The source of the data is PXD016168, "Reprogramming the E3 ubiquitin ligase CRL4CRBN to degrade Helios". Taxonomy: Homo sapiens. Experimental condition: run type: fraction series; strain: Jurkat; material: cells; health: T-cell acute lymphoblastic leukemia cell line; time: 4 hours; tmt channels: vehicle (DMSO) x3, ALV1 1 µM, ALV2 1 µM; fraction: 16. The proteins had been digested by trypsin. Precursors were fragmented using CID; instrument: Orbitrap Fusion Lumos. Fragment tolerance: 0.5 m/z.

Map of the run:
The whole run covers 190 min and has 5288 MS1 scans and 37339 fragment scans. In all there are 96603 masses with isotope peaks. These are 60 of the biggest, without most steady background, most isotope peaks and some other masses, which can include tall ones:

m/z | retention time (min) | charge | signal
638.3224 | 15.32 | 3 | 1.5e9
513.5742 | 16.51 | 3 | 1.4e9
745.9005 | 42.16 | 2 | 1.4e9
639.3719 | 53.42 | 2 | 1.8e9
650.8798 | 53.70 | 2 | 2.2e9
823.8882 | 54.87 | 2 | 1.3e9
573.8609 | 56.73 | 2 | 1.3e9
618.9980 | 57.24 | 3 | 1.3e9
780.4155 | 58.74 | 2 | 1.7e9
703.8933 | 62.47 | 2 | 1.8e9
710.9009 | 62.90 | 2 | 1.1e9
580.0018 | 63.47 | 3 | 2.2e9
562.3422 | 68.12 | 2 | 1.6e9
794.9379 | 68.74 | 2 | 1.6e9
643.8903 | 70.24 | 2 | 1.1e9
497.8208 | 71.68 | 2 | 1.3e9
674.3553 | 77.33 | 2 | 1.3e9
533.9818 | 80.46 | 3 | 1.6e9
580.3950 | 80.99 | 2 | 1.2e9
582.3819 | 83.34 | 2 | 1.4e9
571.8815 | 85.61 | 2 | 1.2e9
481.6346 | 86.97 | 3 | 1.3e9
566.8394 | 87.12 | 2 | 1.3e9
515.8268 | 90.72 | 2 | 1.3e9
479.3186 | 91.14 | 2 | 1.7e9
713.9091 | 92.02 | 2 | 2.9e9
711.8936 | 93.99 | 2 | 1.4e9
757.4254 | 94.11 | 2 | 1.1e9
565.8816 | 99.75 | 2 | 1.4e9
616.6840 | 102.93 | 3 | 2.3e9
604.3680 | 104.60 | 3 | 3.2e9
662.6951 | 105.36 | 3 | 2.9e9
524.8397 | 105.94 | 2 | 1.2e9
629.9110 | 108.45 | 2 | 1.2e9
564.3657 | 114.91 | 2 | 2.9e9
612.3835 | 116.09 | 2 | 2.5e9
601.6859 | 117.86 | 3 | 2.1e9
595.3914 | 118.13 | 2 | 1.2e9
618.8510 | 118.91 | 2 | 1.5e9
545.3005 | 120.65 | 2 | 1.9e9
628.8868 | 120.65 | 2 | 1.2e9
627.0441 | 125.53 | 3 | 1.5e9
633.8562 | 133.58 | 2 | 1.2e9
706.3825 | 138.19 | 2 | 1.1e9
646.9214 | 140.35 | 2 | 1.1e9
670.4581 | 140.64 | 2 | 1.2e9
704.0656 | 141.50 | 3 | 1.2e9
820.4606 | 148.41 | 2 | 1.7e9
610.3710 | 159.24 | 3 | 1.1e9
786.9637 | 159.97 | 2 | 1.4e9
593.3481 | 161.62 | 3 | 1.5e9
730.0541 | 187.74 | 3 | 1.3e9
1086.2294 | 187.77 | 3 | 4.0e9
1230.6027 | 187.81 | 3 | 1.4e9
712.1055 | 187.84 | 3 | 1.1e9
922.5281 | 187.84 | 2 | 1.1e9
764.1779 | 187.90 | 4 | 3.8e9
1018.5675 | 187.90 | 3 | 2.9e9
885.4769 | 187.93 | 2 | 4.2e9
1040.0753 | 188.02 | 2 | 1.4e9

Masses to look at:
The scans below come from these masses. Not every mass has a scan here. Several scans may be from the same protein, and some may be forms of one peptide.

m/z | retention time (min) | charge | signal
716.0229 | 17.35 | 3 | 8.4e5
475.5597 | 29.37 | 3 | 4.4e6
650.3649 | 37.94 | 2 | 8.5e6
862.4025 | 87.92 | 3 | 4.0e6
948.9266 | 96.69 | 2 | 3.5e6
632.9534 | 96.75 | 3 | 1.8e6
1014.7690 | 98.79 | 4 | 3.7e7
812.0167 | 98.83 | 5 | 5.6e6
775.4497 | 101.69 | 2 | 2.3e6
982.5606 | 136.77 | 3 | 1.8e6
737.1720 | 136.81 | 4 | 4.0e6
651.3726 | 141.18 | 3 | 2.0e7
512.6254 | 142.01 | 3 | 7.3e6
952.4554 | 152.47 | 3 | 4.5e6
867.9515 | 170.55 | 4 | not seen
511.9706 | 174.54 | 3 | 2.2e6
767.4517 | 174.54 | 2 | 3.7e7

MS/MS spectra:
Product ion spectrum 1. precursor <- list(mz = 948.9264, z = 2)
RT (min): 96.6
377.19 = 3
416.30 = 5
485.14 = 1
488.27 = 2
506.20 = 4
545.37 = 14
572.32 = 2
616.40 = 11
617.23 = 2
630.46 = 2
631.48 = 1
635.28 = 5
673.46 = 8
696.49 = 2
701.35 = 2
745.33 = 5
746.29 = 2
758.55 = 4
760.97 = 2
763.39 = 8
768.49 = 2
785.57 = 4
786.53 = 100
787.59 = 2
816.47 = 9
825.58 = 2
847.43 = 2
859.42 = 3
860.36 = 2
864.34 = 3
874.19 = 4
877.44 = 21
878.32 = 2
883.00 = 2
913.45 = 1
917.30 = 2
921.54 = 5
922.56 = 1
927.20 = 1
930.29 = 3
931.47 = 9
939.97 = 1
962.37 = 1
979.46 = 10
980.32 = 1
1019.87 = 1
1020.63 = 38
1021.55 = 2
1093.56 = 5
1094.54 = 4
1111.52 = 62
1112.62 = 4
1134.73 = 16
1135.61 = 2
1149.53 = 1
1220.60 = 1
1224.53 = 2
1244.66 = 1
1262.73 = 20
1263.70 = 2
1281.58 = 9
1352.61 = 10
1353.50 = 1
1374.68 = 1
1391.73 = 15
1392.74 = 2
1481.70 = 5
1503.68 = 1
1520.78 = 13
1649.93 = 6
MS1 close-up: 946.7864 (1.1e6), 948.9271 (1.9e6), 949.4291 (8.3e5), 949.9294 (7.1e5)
Proposed peptide: [TMT6plex]-WEAGIYANQEEEDN
ID confidence: almost certain
Source protein: PALM2-AKAP2 fusion protein (PALM2AKAP2, Q9Y2D5)
Peaks accounted for: 786.53: b5, 1111.52: y9, 1020.63: b7, 877.44: y7, 1262.73: b9, 1134.73: b8, 1391.73: b10, 545.37: b2, 1520.78: b11, 616.40: b3, 1352.61: y12, 931.47: y8-NH3 or b6-H2O, 1281.58: y11, 673.46: b4, 763.39: y6, 1649.93: b12, 921.54: a6, 1481.70: y13, 745.33: y6-H2O, 635.28: y5, 416.30: b1, 1093.56: y9-H2O, 1112.62: y9 iso1, 758.55: a5, 506.20: y4, 377.19: y3, 859.42: y7-H2O, 1224.53: y10, 787.59: b5 iso1, 1021.55: b7 iso1, 878.32: y7 iso1, 1135.61: b8 iso1, 768.49: b5-H2O, 1392.74: b10 iso1, 1353.50: y12 iso1

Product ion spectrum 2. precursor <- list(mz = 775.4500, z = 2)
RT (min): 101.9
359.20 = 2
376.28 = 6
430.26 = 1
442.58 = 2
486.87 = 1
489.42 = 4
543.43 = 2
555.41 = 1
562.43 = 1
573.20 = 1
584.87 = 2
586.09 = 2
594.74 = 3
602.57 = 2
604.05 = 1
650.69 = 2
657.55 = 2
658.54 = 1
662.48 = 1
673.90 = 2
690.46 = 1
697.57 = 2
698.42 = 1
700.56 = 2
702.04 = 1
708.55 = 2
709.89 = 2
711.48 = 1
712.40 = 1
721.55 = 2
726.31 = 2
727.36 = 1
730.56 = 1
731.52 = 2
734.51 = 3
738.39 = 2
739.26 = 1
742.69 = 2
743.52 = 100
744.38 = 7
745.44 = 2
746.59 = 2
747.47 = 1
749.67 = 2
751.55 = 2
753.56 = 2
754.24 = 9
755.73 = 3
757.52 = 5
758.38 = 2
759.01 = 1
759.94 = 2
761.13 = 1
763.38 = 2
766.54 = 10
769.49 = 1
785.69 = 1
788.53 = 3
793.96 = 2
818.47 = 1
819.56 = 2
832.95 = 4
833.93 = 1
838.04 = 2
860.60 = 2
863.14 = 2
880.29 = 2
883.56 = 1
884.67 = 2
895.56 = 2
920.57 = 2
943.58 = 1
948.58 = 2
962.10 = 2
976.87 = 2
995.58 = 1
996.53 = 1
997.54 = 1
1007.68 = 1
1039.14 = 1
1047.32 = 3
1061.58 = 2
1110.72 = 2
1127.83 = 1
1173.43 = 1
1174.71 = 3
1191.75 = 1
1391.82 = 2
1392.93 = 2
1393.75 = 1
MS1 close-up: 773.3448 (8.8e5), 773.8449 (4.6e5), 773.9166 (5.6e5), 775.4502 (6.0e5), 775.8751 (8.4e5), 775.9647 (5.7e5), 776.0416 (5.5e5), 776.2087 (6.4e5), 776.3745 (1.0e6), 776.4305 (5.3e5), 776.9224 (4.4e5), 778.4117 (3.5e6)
Proposed peptide: [TMT6plex]-EALM[Oxidation]EEILK[TMT6plex]
ID confidence: highly likely
Source protein: Protein bicaudal D homolog 1 (BICD1, Q96G01) (or a close relative)
Peaks accounted for: 766.54: p-H2O++, 376.28: y1, 489.42: y2, 819.56: b5, 731.52: y4, 860.60: y5

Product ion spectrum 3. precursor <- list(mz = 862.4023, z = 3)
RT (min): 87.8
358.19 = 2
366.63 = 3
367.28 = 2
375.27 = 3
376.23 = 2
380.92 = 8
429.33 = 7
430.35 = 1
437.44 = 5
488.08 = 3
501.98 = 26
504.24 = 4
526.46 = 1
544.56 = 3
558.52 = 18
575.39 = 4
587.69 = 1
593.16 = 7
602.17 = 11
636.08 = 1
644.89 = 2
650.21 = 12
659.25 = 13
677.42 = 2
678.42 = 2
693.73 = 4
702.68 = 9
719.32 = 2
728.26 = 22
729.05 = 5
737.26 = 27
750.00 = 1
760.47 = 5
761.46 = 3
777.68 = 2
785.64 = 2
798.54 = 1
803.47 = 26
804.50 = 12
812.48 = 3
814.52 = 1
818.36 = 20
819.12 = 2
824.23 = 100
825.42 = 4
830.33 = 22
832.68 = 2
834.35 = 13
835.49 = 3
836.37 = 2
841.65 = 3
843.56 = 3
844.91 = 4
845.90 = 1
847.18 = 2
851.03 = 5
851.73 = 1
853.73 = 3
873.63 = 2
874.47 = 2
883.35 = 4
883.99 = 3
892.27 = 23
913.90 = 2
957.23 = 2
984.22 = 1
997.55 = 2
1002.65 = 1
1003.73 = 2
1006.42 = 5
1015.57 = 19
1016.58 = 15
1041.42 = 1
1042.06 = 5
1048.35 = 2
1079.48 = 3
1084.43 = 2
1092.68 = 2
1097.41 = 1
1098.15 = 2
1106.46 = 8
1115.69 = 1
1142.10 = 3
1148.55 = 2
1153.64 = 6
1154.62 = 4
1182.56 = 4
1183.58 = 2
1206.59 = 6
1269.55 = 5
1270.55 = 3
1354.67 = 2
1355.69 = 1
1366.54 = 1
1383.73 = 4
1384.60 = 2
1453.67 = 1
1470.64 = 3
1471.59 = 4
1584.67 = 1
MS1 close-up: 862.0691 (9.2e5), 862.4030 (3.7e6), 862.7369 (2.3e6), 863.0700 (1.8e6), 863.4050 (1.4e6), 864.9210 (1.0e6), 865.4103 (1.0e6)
Proposed peptide: [TMT6plex]-QAPPHIELSNSS[Phospho]PDPMAEAER
ID confidence: highly likely
Source protein: PALM2-AKAP2 fusion protein (PALM2AKAP2, Q9Y2D5)
Peaks accounted for: 737.26: b12-H3PO4++, 501.98: b7++, 803.47: y7, 892.27: b14++, 1015.57: y9, 558.52: b8++, 1016.58: y9 iso1, 659.25: b10++, 834.35: b13++, 804.50: y7 iso1, 650.21: b10-H2O++, 602.17: b9++, 702.68: b11++, 380.92: b5++, 429.33: b2, 760.47: b5, 1269.55: y11, 437.44: b6++, 575.39: y5, 1383.73: y12, 504.24: y4, 1182.56: y10, 1470.64: y13, 375.27: y3, 1270.55: y11 iso1, 761.46: b5 iso1, 873.63: b6, 1183.58: y10 iso1, 1384.60: y12 iso1, 430.35: b2 iso1

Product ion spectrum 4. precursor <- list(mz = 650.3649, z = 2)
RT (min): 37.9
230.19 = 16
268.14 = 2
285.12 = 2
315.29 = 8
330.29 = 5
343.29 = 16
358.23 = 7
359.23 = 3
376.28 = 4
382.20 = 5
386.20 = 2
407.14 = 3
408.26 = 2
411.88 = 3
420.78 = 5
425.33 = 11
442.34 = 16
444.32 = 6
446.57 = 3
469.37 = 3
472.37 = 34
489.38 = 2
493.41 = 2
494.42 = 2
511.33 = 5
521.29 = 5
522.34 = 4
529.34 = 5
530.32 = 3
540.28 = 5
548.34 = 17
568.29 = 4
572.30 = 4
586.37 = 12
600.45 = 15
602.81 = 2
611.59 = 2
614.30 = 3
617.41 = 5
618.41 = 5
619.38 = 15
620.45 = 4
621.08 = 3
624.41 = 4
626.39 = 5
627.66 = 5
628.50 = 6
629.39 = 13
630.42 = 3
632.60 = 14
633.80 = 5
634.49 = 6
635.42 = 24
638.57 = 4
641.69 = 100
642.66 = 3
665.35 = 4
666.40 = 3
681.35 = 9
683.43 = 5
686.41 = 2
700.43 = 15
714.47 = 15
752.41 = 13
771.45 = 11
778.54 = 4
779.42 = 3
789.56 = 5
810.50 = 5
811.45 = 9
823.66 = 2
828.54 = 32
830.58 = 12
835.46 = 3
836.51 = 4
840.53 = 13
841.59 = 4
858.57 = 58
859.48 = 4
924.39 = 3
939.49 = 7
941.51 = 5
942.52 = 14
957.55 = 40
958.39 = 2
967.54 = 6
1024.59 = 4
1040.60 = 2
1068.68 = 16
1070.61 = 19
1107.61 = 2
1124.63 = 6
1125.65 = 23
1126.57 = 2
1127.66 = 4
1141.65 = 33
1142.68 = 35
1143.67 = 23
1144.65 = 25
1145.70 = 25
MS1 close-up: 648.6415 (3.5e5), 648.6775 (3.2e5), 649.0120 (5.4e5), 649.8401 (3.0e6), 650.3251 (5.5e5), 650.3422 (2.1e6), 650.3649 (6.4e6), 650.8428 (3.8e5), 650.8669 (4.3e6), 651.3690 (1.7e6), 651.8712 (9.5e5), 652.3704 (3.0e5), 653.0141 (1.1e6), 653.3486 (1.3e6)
Proposed peptide: [TMT6plex]-LEQNGSPLGR
ID confidence: almost certain
Source protein: DNA-binding protein SATB1 (SATB1, Q01826)
Peaks accounted for: 641.69: p-H2O++, 858.57: b6, 957.55: y9, 472.37: b2, 828.54: y8, 1125.65: b9, 343.29: b1, 1068.68: b8, 442.34: y4, 600.45: b3, 700.43: y7, 714.47: b4, 840.53: b6-H2O, 586.37: y6, 425.33: y4-NH3, 771.45: b5, 811.45: y8-NH3, 315.29: a1, 939.49: y9-H2O, 444.32: a2, 683.43: y7-NH3, 511.33: y5-H2O, 529.34: y5, 810.50: y8-H2O, 859.48: b6 iso1, 958.39: y9 iso1, 1126.57: b9 iso1, 1107.61: b9-H2O, 686.41: a4

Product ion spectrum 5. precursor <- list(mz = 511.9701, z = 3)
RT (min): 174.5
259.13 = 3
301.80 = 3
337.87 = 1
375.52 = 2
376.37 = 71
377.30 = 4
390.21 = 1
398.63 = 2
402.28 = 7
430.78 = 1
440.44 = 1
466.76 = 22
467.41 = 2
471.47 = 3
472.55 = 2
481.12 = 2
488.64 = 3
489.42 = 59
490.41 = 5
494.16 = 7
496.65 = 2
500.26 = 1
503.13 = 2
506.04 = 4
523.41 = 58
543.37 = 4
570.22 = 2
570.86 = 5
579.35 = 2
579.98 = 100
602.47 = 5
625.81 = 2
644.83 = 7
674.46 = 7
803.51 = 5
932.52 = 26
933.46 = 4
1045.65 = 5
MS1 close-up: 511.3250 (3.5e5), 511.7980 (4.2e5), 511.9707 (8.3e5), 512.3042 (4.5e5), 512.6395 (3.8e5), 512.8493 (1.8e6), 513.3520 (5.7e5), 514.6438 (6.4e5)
Relative to scan 2, this peptide measures about 16.00 Da lighter. Recurring here: scan 2's y1 and y2. Shifted by that mass: scan 2's b5 to 803.51.
Proposed peptide: [TMT6plex]-EALMEEILK[TMT6plex]
ID confidence: almost certain
Source protein: Protein bicaudal D homolog 1 (BICD1, Q96G01) (or a close relative)
Peaks accounted for: 579.98: b8++, 376.37: y1, 489.42: y2, 523.41: b7++, 932.52: b6, 466.76: b6++, 674.46: b4, 1045.65: b7, 602.47: y3, 803.51: b5, 490.41: y2 iso1, 570.86: b8-H2O++, 377.30: y1 iso1, 933.46: b6 iso1, 543.37: b3, 506.04: p-H2O+++, 471.47: y2-H2O, 301.80: y3++

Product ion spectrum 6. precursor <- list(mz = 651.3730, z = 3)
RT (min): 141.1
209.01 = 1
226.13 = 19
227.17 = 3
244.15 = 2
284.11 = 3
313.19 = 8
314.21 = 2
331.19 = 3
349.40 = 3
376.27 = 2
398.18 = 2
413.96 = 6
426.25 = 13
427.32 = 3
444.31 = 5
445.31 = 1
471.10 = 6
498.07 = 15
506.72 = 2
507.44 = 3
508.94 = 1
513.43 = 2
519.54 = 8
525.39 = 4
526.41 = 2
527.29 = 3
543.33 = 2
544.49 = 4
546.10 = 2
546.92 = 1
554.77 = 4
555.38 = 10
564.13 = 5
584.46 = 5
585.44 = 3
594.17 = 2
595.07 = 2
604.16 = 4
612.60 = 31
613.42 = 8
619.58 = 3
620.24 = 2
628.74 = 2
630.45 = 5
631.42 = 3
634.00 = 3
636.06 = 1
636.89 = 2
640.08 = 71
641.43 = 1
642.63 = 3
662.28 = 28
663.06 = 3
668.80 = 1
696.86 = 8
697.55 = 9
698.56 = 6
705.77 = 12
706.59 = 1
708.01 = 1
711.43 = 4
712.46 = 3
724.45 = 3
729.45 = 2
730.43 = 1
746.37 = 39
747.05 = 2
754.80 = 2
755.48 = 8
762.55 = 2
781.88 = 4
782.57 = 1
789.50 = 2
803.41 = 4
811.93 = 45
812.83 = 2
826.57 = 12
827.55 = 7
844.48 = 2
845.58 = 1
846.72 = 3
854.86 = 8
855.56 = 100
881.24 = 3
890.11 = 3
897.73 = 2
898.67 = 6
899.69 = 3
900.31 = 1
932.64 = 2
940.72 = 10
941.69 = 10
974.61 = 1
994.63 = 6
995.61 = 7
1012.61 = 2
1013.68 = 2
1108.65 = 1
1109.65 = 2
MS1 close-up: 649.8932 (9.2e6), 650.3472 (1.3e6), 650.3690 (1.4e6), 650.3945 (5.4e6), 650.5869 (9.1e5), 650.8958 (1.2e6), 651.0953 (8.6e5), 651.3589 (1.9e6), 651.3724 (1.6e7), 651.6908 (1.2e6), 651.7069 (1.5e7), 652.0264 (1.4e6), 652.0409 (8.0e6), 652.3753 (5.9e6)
Proposed peptide: no confident match

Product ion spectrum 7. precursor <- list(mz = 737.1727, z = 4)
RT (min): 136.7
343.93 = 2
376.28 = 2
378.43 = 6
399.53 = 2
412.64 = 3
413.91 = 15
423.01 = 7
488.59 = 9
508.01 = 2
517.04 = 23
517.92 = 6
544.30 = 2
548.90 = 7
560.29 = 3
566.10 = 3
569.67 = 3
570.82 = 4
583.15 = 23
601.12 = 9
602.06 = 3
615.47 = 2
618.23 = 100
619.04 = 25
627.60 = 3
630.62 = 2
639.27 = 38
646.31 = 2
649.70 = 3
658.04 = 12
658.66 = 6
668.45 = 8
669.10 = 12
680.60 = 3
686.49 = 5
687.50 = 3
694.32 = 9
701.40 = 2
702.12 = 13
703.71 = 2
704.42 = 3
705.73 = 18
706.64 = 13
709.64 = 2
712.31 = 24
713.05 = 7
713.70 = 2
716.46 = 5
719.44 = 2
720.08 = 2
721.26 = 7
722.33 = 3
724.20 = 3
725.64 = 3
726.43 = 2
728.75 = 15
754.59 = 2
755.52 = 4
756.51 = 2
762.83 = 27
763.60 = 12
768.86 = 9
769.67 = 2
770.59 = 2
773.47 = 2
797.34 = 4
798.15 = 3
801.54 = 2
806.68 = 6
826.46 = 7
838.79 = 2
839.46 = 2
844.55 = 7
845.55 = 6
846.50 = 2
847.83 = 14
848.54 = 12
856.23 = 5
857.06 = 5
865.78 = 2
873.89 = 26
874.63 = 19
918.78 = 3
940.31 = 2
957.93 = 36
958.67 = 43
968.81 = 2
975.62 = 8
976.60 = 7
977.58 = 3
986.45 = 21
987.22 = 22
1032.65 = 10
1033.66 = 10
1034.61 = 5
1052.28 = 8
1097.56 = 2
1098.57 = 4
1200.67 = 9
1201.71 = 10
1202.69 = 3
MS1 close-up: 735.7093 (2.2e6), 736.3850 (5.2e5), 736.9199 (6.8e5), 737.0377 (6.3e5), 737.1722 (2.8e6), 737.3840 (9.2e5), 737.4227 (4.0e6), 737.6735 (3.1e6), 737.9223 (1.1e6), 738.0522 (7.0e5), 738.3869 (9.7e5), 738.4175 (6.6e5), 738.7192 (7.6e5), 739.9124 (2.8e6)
Proposed peptide: [TMT6plex]-SLNAASAMGPAPLISTPPSRPPQVK[TMT6plex]
ID confidence: almost certain
Source protein: DNA-binding protein SATB1 (SATB1, Q01826)
Peaks accounted for: 618.23: y9++, 957.93: y16++, 762.83: b14++, 873.89: y14++, 986.45: y17++, 705.73: b13++, 658.04: y17+++, 1201.71: y22++, 1032.65: b9, 1200.67: b11, 768.86: y12++, 975.62: b8, 844.55: b7, 826.46: b7-H2O, 686.49: b5, 687.50: b5 iso1, 376.28: y1, 615.47: b4, 773.47: b6, 544.30: b3

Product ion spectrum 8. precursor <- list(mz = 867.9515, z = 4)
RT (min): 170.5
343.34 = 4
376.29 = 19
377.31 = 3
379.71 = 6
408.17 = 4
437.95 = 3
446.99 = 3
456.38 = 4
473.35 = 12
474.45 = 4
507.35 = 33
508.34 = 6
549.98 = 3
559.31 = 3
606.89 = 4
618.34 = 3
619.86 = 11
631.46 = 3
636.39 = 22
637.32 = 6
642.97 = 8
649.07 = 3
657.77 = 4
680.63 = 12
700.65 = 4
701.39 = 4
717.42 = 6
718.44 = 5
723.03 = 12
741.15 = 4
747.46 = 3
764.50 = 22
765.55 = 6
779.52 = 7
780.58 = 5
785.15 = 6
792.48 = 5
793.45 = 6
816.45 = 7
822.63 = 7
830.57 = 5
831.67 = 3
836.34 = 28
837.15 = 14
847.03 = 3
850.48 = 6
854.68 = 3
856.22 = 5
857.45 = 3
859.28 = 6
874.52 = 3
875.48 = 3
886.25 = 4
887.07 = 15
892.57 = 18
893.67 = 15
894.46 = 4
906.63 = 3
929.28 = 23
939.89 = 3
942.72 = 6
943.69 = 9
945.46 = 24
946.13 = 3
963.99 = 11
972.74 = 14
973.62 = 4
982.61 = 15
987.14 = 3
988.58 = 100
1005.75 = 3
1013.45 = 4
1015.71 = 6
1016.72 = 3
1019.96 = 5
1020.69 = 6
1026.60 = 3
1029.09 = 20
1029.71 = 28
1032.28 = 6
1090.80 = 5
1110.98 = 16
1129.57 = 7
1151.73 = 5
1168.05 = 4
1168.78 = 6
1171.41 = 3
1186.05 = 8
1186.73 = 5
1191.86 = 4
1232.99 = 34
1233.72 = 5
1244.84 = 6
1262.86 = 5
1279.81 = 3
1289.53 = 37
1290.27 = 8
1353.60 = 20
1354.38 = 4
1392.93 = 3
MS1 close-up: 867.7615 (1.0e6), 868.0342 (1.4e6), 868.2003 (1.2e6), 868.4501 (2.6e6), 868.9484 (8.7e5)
Proposed peptide: [TMT6plex]-NGK[TMT6plex]PENNTMNINASIYDEIQQEMK[TMT6plex]
ID confidence: almost certain
Source protein: DNA-binding protein SATB1 (SATB1, Q01826)
Peaks accounted for: 988.58: y6-NH3, 1289.53: b19++, 1232.99: b18++, 507.35: y2, 836.34: b11++, 929.28: b13++, 636.39: y3, 764.50: y4, 1029.09: b15++, 1353.60: b20++, 376.29: y1, 892.57: y5, 1110.98: b16++, 972.74: b14++, 723.03: b9++, 963.99: b14-NH3++ or b14-H2O++, 1186.05: y18++, 637.32: y3 iso1, 508.34: y2 iso1, 765.55: y4 iso1, 377.31: y1 iso1, 618.34: y3-H2O, 747.46: y4-NH3, 874.52: y5-H2O

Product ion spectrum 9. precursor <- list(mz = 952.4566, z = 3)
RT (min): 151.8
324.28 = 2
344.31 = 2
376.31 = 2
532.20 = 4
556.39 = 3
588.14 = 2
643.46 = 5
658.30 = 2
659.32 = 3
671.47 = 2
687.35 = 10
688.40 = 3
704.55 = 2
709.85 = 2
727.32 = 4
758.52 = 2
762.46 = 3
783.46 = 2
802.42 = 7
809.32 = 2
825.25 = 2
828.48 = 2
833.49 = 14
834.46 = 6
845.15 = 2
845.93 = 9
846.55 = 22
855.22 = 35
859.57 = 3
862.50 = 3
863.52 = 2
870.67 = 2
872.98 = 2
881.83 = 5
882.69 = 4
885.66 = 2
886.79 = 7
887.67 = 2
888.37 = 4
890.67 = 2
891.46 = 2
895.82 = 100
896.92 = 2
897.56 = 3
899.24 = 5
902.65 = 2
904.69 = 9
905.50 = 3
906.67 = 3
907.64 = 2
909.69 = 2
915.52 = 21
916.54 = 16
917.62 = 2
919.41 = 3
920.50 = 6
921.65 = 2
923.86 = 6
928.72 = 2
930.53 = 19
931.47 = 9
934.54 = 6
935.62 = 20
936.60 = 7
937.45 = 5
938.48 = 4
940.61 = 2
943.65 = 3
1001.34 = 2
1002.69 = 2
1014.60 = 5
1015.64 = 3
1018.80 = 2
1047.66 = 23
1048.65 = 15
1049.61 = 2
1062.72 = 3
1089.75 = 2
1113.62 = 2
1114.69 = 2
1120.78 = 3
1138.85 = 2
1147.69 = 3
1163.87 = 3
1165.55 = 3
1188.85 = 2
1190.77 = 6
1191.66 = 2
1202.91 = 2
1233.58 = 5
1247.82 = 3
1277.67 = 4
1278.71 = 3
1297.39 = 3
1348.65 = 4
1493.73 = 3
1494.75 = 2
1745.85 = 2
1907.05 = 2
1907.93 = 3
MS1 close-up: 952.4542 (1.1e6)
Proposed peptide: [TMT6plex]-TGSPSSSASAC[Carbamidomethyl]SPGGMLSSAGGAPEGK[TMT6plex] with an M+2 precursor
ID confidence: about even
Source protein: Zinc finger protein 503 (ZNF503, Q96F45), if the peptide is right
Peaks accounted for: 915.52: y8, 916.54: y8 iso1, 833.49: b7, 687.35: y13-H2O++ or y13-NH3++, 904.69: b8, 834.46: b7 iso1, 1233.58: y25++, 905.50: b8 iso1, 897.56: y8-H2O

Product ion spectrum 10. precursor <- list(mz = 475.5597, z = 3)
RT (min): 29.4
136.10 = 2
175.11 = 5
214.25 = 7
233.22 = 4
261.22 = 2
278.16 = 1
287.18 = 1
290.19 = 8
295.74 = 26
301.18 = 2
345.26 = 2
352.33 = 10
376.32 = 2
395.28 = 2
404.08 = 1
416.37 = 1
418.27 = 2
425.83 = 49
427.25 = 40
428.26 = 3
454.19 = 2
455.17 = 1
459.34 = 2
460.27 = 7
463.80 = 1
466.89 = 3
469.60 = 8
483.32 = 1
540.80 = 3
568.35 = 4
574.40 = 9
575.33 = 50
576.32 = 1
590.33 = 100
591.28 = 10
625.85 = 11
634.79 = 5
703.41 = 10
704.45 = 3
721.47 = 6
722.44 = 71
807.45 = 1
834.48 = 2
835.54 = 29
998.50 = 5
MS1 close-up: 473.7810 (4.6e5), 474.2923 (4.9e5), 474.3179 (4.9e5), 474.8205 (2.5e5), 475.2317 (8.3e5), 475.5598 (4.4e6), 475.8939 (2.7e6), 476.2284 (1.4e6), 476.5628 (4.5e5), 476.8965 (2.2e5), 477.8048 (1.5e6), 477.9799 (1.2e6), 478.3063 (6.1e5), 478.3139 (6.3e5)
Proposed peptide: [TMT6plex]-DN[Deamidated]DFIYHDR
ID confidence: almost certain
Source protein: Programmed cell death 6-interacting protein (PDCD6IP, Q8WUM4)
Peaks accounted for: 590.33: y4, 722.44: b4, 575.33: b3, 425.83: y6++, 427.25: y3, 835.54: b5, 295.74: y4++, 625.85: b8++, 591.28: y4 iso1, 352.33: y5++, 703.41: y5, 290.19: y2, 469.60: p-H2O+++, 460.27: b2, 214.25: y3++, 175.11: y1, 998.50: b6, 568.35: b7++, 428.26: y3 iso1, 540.80: y8++, 345.26: b1, 136.10: imm Y, 576.32: b3 iso1

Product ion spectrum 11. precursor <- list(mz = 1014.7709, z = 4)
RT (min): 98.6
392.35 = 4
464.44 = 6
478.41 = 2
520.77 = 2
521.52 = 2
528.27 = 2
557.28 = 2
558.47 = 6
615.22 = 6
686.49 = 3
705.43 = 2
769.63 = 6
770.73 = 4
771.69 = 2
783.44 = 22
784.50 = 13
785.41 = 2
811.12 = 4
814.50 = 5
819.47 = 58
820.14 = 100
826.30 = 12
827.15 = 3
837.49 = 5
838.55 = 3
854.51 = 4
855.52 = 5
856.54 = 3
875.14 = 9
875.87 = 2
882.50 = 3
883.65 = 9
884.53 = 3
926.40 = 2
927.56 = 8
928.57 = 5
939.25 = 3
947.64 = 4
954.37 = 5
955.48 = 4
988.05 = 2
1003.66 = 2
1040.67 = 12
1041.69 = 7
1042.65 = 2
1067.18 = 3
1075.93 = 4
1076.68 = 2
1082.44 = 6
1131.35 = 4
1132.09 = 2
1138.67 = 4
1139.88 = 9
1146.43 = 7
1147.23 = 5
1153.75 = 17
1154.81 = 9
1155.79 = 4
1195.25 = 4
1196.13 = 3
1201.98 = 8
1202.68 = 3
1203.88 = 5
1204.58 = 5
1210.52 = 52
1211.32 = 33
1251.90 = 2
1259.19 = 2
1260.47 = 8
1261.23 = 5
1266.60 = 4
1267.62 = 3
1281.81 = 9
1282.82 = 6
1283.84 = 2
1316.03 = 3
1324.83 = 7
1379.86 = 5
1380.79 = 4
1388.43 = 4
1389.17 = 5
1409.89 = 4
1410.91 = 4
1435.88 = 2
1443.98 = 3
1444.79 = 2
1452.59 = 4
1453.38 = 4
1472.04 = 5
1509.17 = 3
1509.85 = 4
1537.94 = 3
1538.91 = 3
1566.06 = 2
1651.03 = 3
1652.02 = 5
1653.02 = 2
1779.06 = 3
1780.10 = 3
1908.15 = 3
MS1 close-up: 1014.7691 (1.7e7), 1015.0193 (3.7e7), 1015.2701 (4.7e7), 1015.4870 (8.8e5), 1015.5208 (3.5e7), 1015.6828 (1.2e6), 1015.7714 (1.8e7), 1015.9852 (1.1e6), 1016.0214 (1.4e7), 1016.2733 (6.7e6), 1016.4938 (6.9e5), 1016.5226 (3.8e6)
Proposed peptide: AQQEQLLLQK[TMT6plex]QLQQQQQQPPSQLC[Carbamidomethyl]TAPASSHER
ID confidence: highly likely
Source protein: PALM2-AKAP2 fusion protein (PALM2AKAP2, Q9Y2D5)
Peaks accounted for: 819.47: y15++, 1210.52: b18++, 783.44: y7, 784.50: y7 iso1, 826.30: b12++, 1139.88: y20++, 883.65: y16++, 615.22: y5, 1409.89: b10, 854.51: y8, 1410.91: b10 iso1, 947.64: y17++, 1651.03: b12, 1779.06: b13, 686.49: y6, 1538.91: b11 iso1, 1780.10: b13 iso1, 1537.94: b11, 528.27: y4

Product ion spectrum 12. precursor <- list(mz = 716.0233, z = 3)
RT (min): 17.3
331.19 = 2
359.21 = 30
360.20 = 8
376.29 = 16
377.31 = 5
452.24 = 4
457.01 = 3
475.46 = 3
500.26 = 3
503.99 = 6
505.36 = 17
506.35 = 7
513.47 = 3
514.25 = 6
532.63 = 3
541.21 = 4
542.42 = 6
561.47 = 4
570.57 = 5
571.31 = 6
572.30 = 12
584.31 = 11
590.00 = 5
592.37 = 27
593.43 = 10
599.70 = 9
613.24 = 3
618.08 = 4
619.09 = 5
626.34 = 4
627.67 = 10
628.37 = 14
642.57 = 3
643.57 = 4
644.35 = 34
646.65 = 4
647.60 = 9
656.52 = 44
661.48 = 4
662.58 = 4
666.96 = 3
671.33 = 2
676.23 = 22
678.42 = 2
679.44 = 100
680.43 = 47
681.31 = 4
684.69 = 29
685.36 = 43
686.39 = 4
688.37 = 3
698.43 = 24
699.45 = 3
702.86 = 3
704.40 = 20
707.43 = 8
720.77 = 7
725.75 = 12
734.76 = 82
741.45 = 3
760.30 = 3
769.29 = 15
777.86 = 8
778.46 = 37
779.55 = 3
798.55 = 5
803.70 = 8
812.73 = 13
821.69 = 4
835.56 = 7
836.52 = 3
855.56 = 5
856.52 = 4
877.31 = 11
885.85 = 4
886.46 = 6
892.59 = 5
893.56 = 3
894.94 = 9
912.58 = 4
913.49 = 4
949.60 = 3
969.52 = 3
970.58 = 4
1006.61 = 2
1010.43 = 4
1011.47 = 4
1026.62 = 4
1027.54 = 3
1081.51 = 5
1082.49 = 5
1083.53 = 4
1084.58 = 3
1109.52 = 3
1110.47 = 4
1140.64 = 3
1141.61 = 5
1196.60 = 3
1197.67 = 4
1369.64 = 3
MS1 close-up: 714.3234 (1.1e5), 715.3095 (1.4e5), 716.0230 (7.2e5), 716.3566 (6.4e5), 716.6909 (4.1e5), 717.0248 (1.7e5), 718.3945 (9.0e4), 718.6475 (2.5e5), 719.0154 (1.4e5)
Proposed peptide: [TMT6plex]-EPGGGGGGGGGGGGGGGGVSSEK[TMT6plex]
ID confidence: almost certain
Source protein: Zinc finger protein 503 (ZNF503, Q96F45)
Peaks accounted for: 679.44: y4, 734.76: b19++, 680.43: y4 iso1, 656.52: b17++, 778.46: y5, 359.21: b1, 684.69: b18++, 592.37: y3, 505.36: y2, 376.29: y1, 627.67: b16++, 593.43: y3 iso1, 599.70: b15++, 647.60: b17-H2O++, 360.20: b1 iso1, 506.35: y2 iso1, 835.56: y6, 855.56: b9, 798.55: b8, 892.59: y7, 377.31: y1 iso1, 1026.62: b12, 1197.67: b15, 912.58: b10, 969.52: b11, 779.55: y5 iso1, 836.52: y6 iso1, 1027.54: b12 iso1, 893.56: y7 iso1, 1140.64: b14, 741.45: b7, 949.60: y8, 1006.61: y9

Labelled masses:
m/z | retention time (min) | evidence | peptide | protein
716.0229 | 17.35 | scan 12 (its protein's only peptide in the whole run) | [TMT6plex]-EPGGGGGGGGGGGGGGGGVSSEK[TMT6plex] | ZNF503 (rests on one peptide)
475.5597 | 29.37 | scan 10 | [TMT6plex]-DN[Deamidated]DFIYHDR | PDCD6IP
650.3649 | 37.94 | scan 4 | [TMT6plex]-LEQNGSPLGR | SATB1
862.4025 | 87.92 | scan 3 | [TMT6plex]-QAPPHIELSNSS[Phospho]PDPMAEAER | PALM2AKAP2
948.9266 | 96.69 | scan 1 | [TMT6plex]-WEAGIYANQEEEDN | PALM2AKAP2
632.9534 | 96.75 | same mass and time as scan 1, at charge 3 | [TMT6plex]-WEAGIYANQEEEDN | PALM2AKAP2
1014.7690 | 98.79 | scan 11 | AQQEQLLLQK[TMT6plex]QLQQQQQQPPSQLC[Carbamidomethyl]TAPASSHER | PALM2AKAP2
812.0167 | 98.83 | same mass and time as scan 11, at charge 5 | AQQEQLLLQK[TMT6plex]QLQQQQQQPPSQLC[Carbamidomethyl]TAPASSHER | PALM2AKAP2
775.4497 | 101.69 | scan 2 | [TMT6plex]-EALM[Oxidation]EEILK[TMT6plex] | BICD1 (or a close relative)
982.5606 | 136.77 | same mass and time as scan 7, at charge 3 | [TMT6plex]-SLNAASAMGPAPLISTPPSRPPQVK[TMT6plex] | SATB1
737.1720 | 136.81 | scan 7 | [TMT6plex]-SLNAASAMGPAPLISTPPSRPPQVK[TMT6plex] | SATB1
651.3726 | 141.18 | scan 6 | unknown | -
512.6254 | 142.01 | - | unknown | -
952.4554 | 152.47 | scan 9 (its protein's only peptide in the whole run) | [TMT6plex]-TGSPSSSASAC[Carbamidomethyl]SPGGMLSSAGGAPEGK[TMT6plex] with an M+2 precursor (only a guess) | ZNF503, if the peptide is right (rests on one peptide)
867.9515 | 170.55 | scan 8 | [TMT6plex]-NGK[TMT6plex]PENNTMNINASIYDEIQQEMK[TMT6plex] | SATB1
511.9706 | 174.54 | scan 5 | [TMT6plex]-EALMEEILK[TMT6plex] | BICD1 (or a close relative)
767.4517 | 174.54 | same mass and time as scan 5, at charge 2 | [TMT6plex]-EALMEEILK[TMT6plex] | BICD1 (or a close relative)

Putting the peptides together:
- Scans 1, 3 and 11: 3 peptides of PALM2-AKAP2 fusion protein (PALM2AKAP2, Q9Y2D5). These scans cover residues 341-361, 504-536 and 1089-1102 of its 1103 residues.
- Scans 4, 7 and 8: 3 peptides of DNA-binding protein SATB1 (SATB1, Q01826). These scans cover residues 33-42, 451-475 and 484-507 of its 763 residues.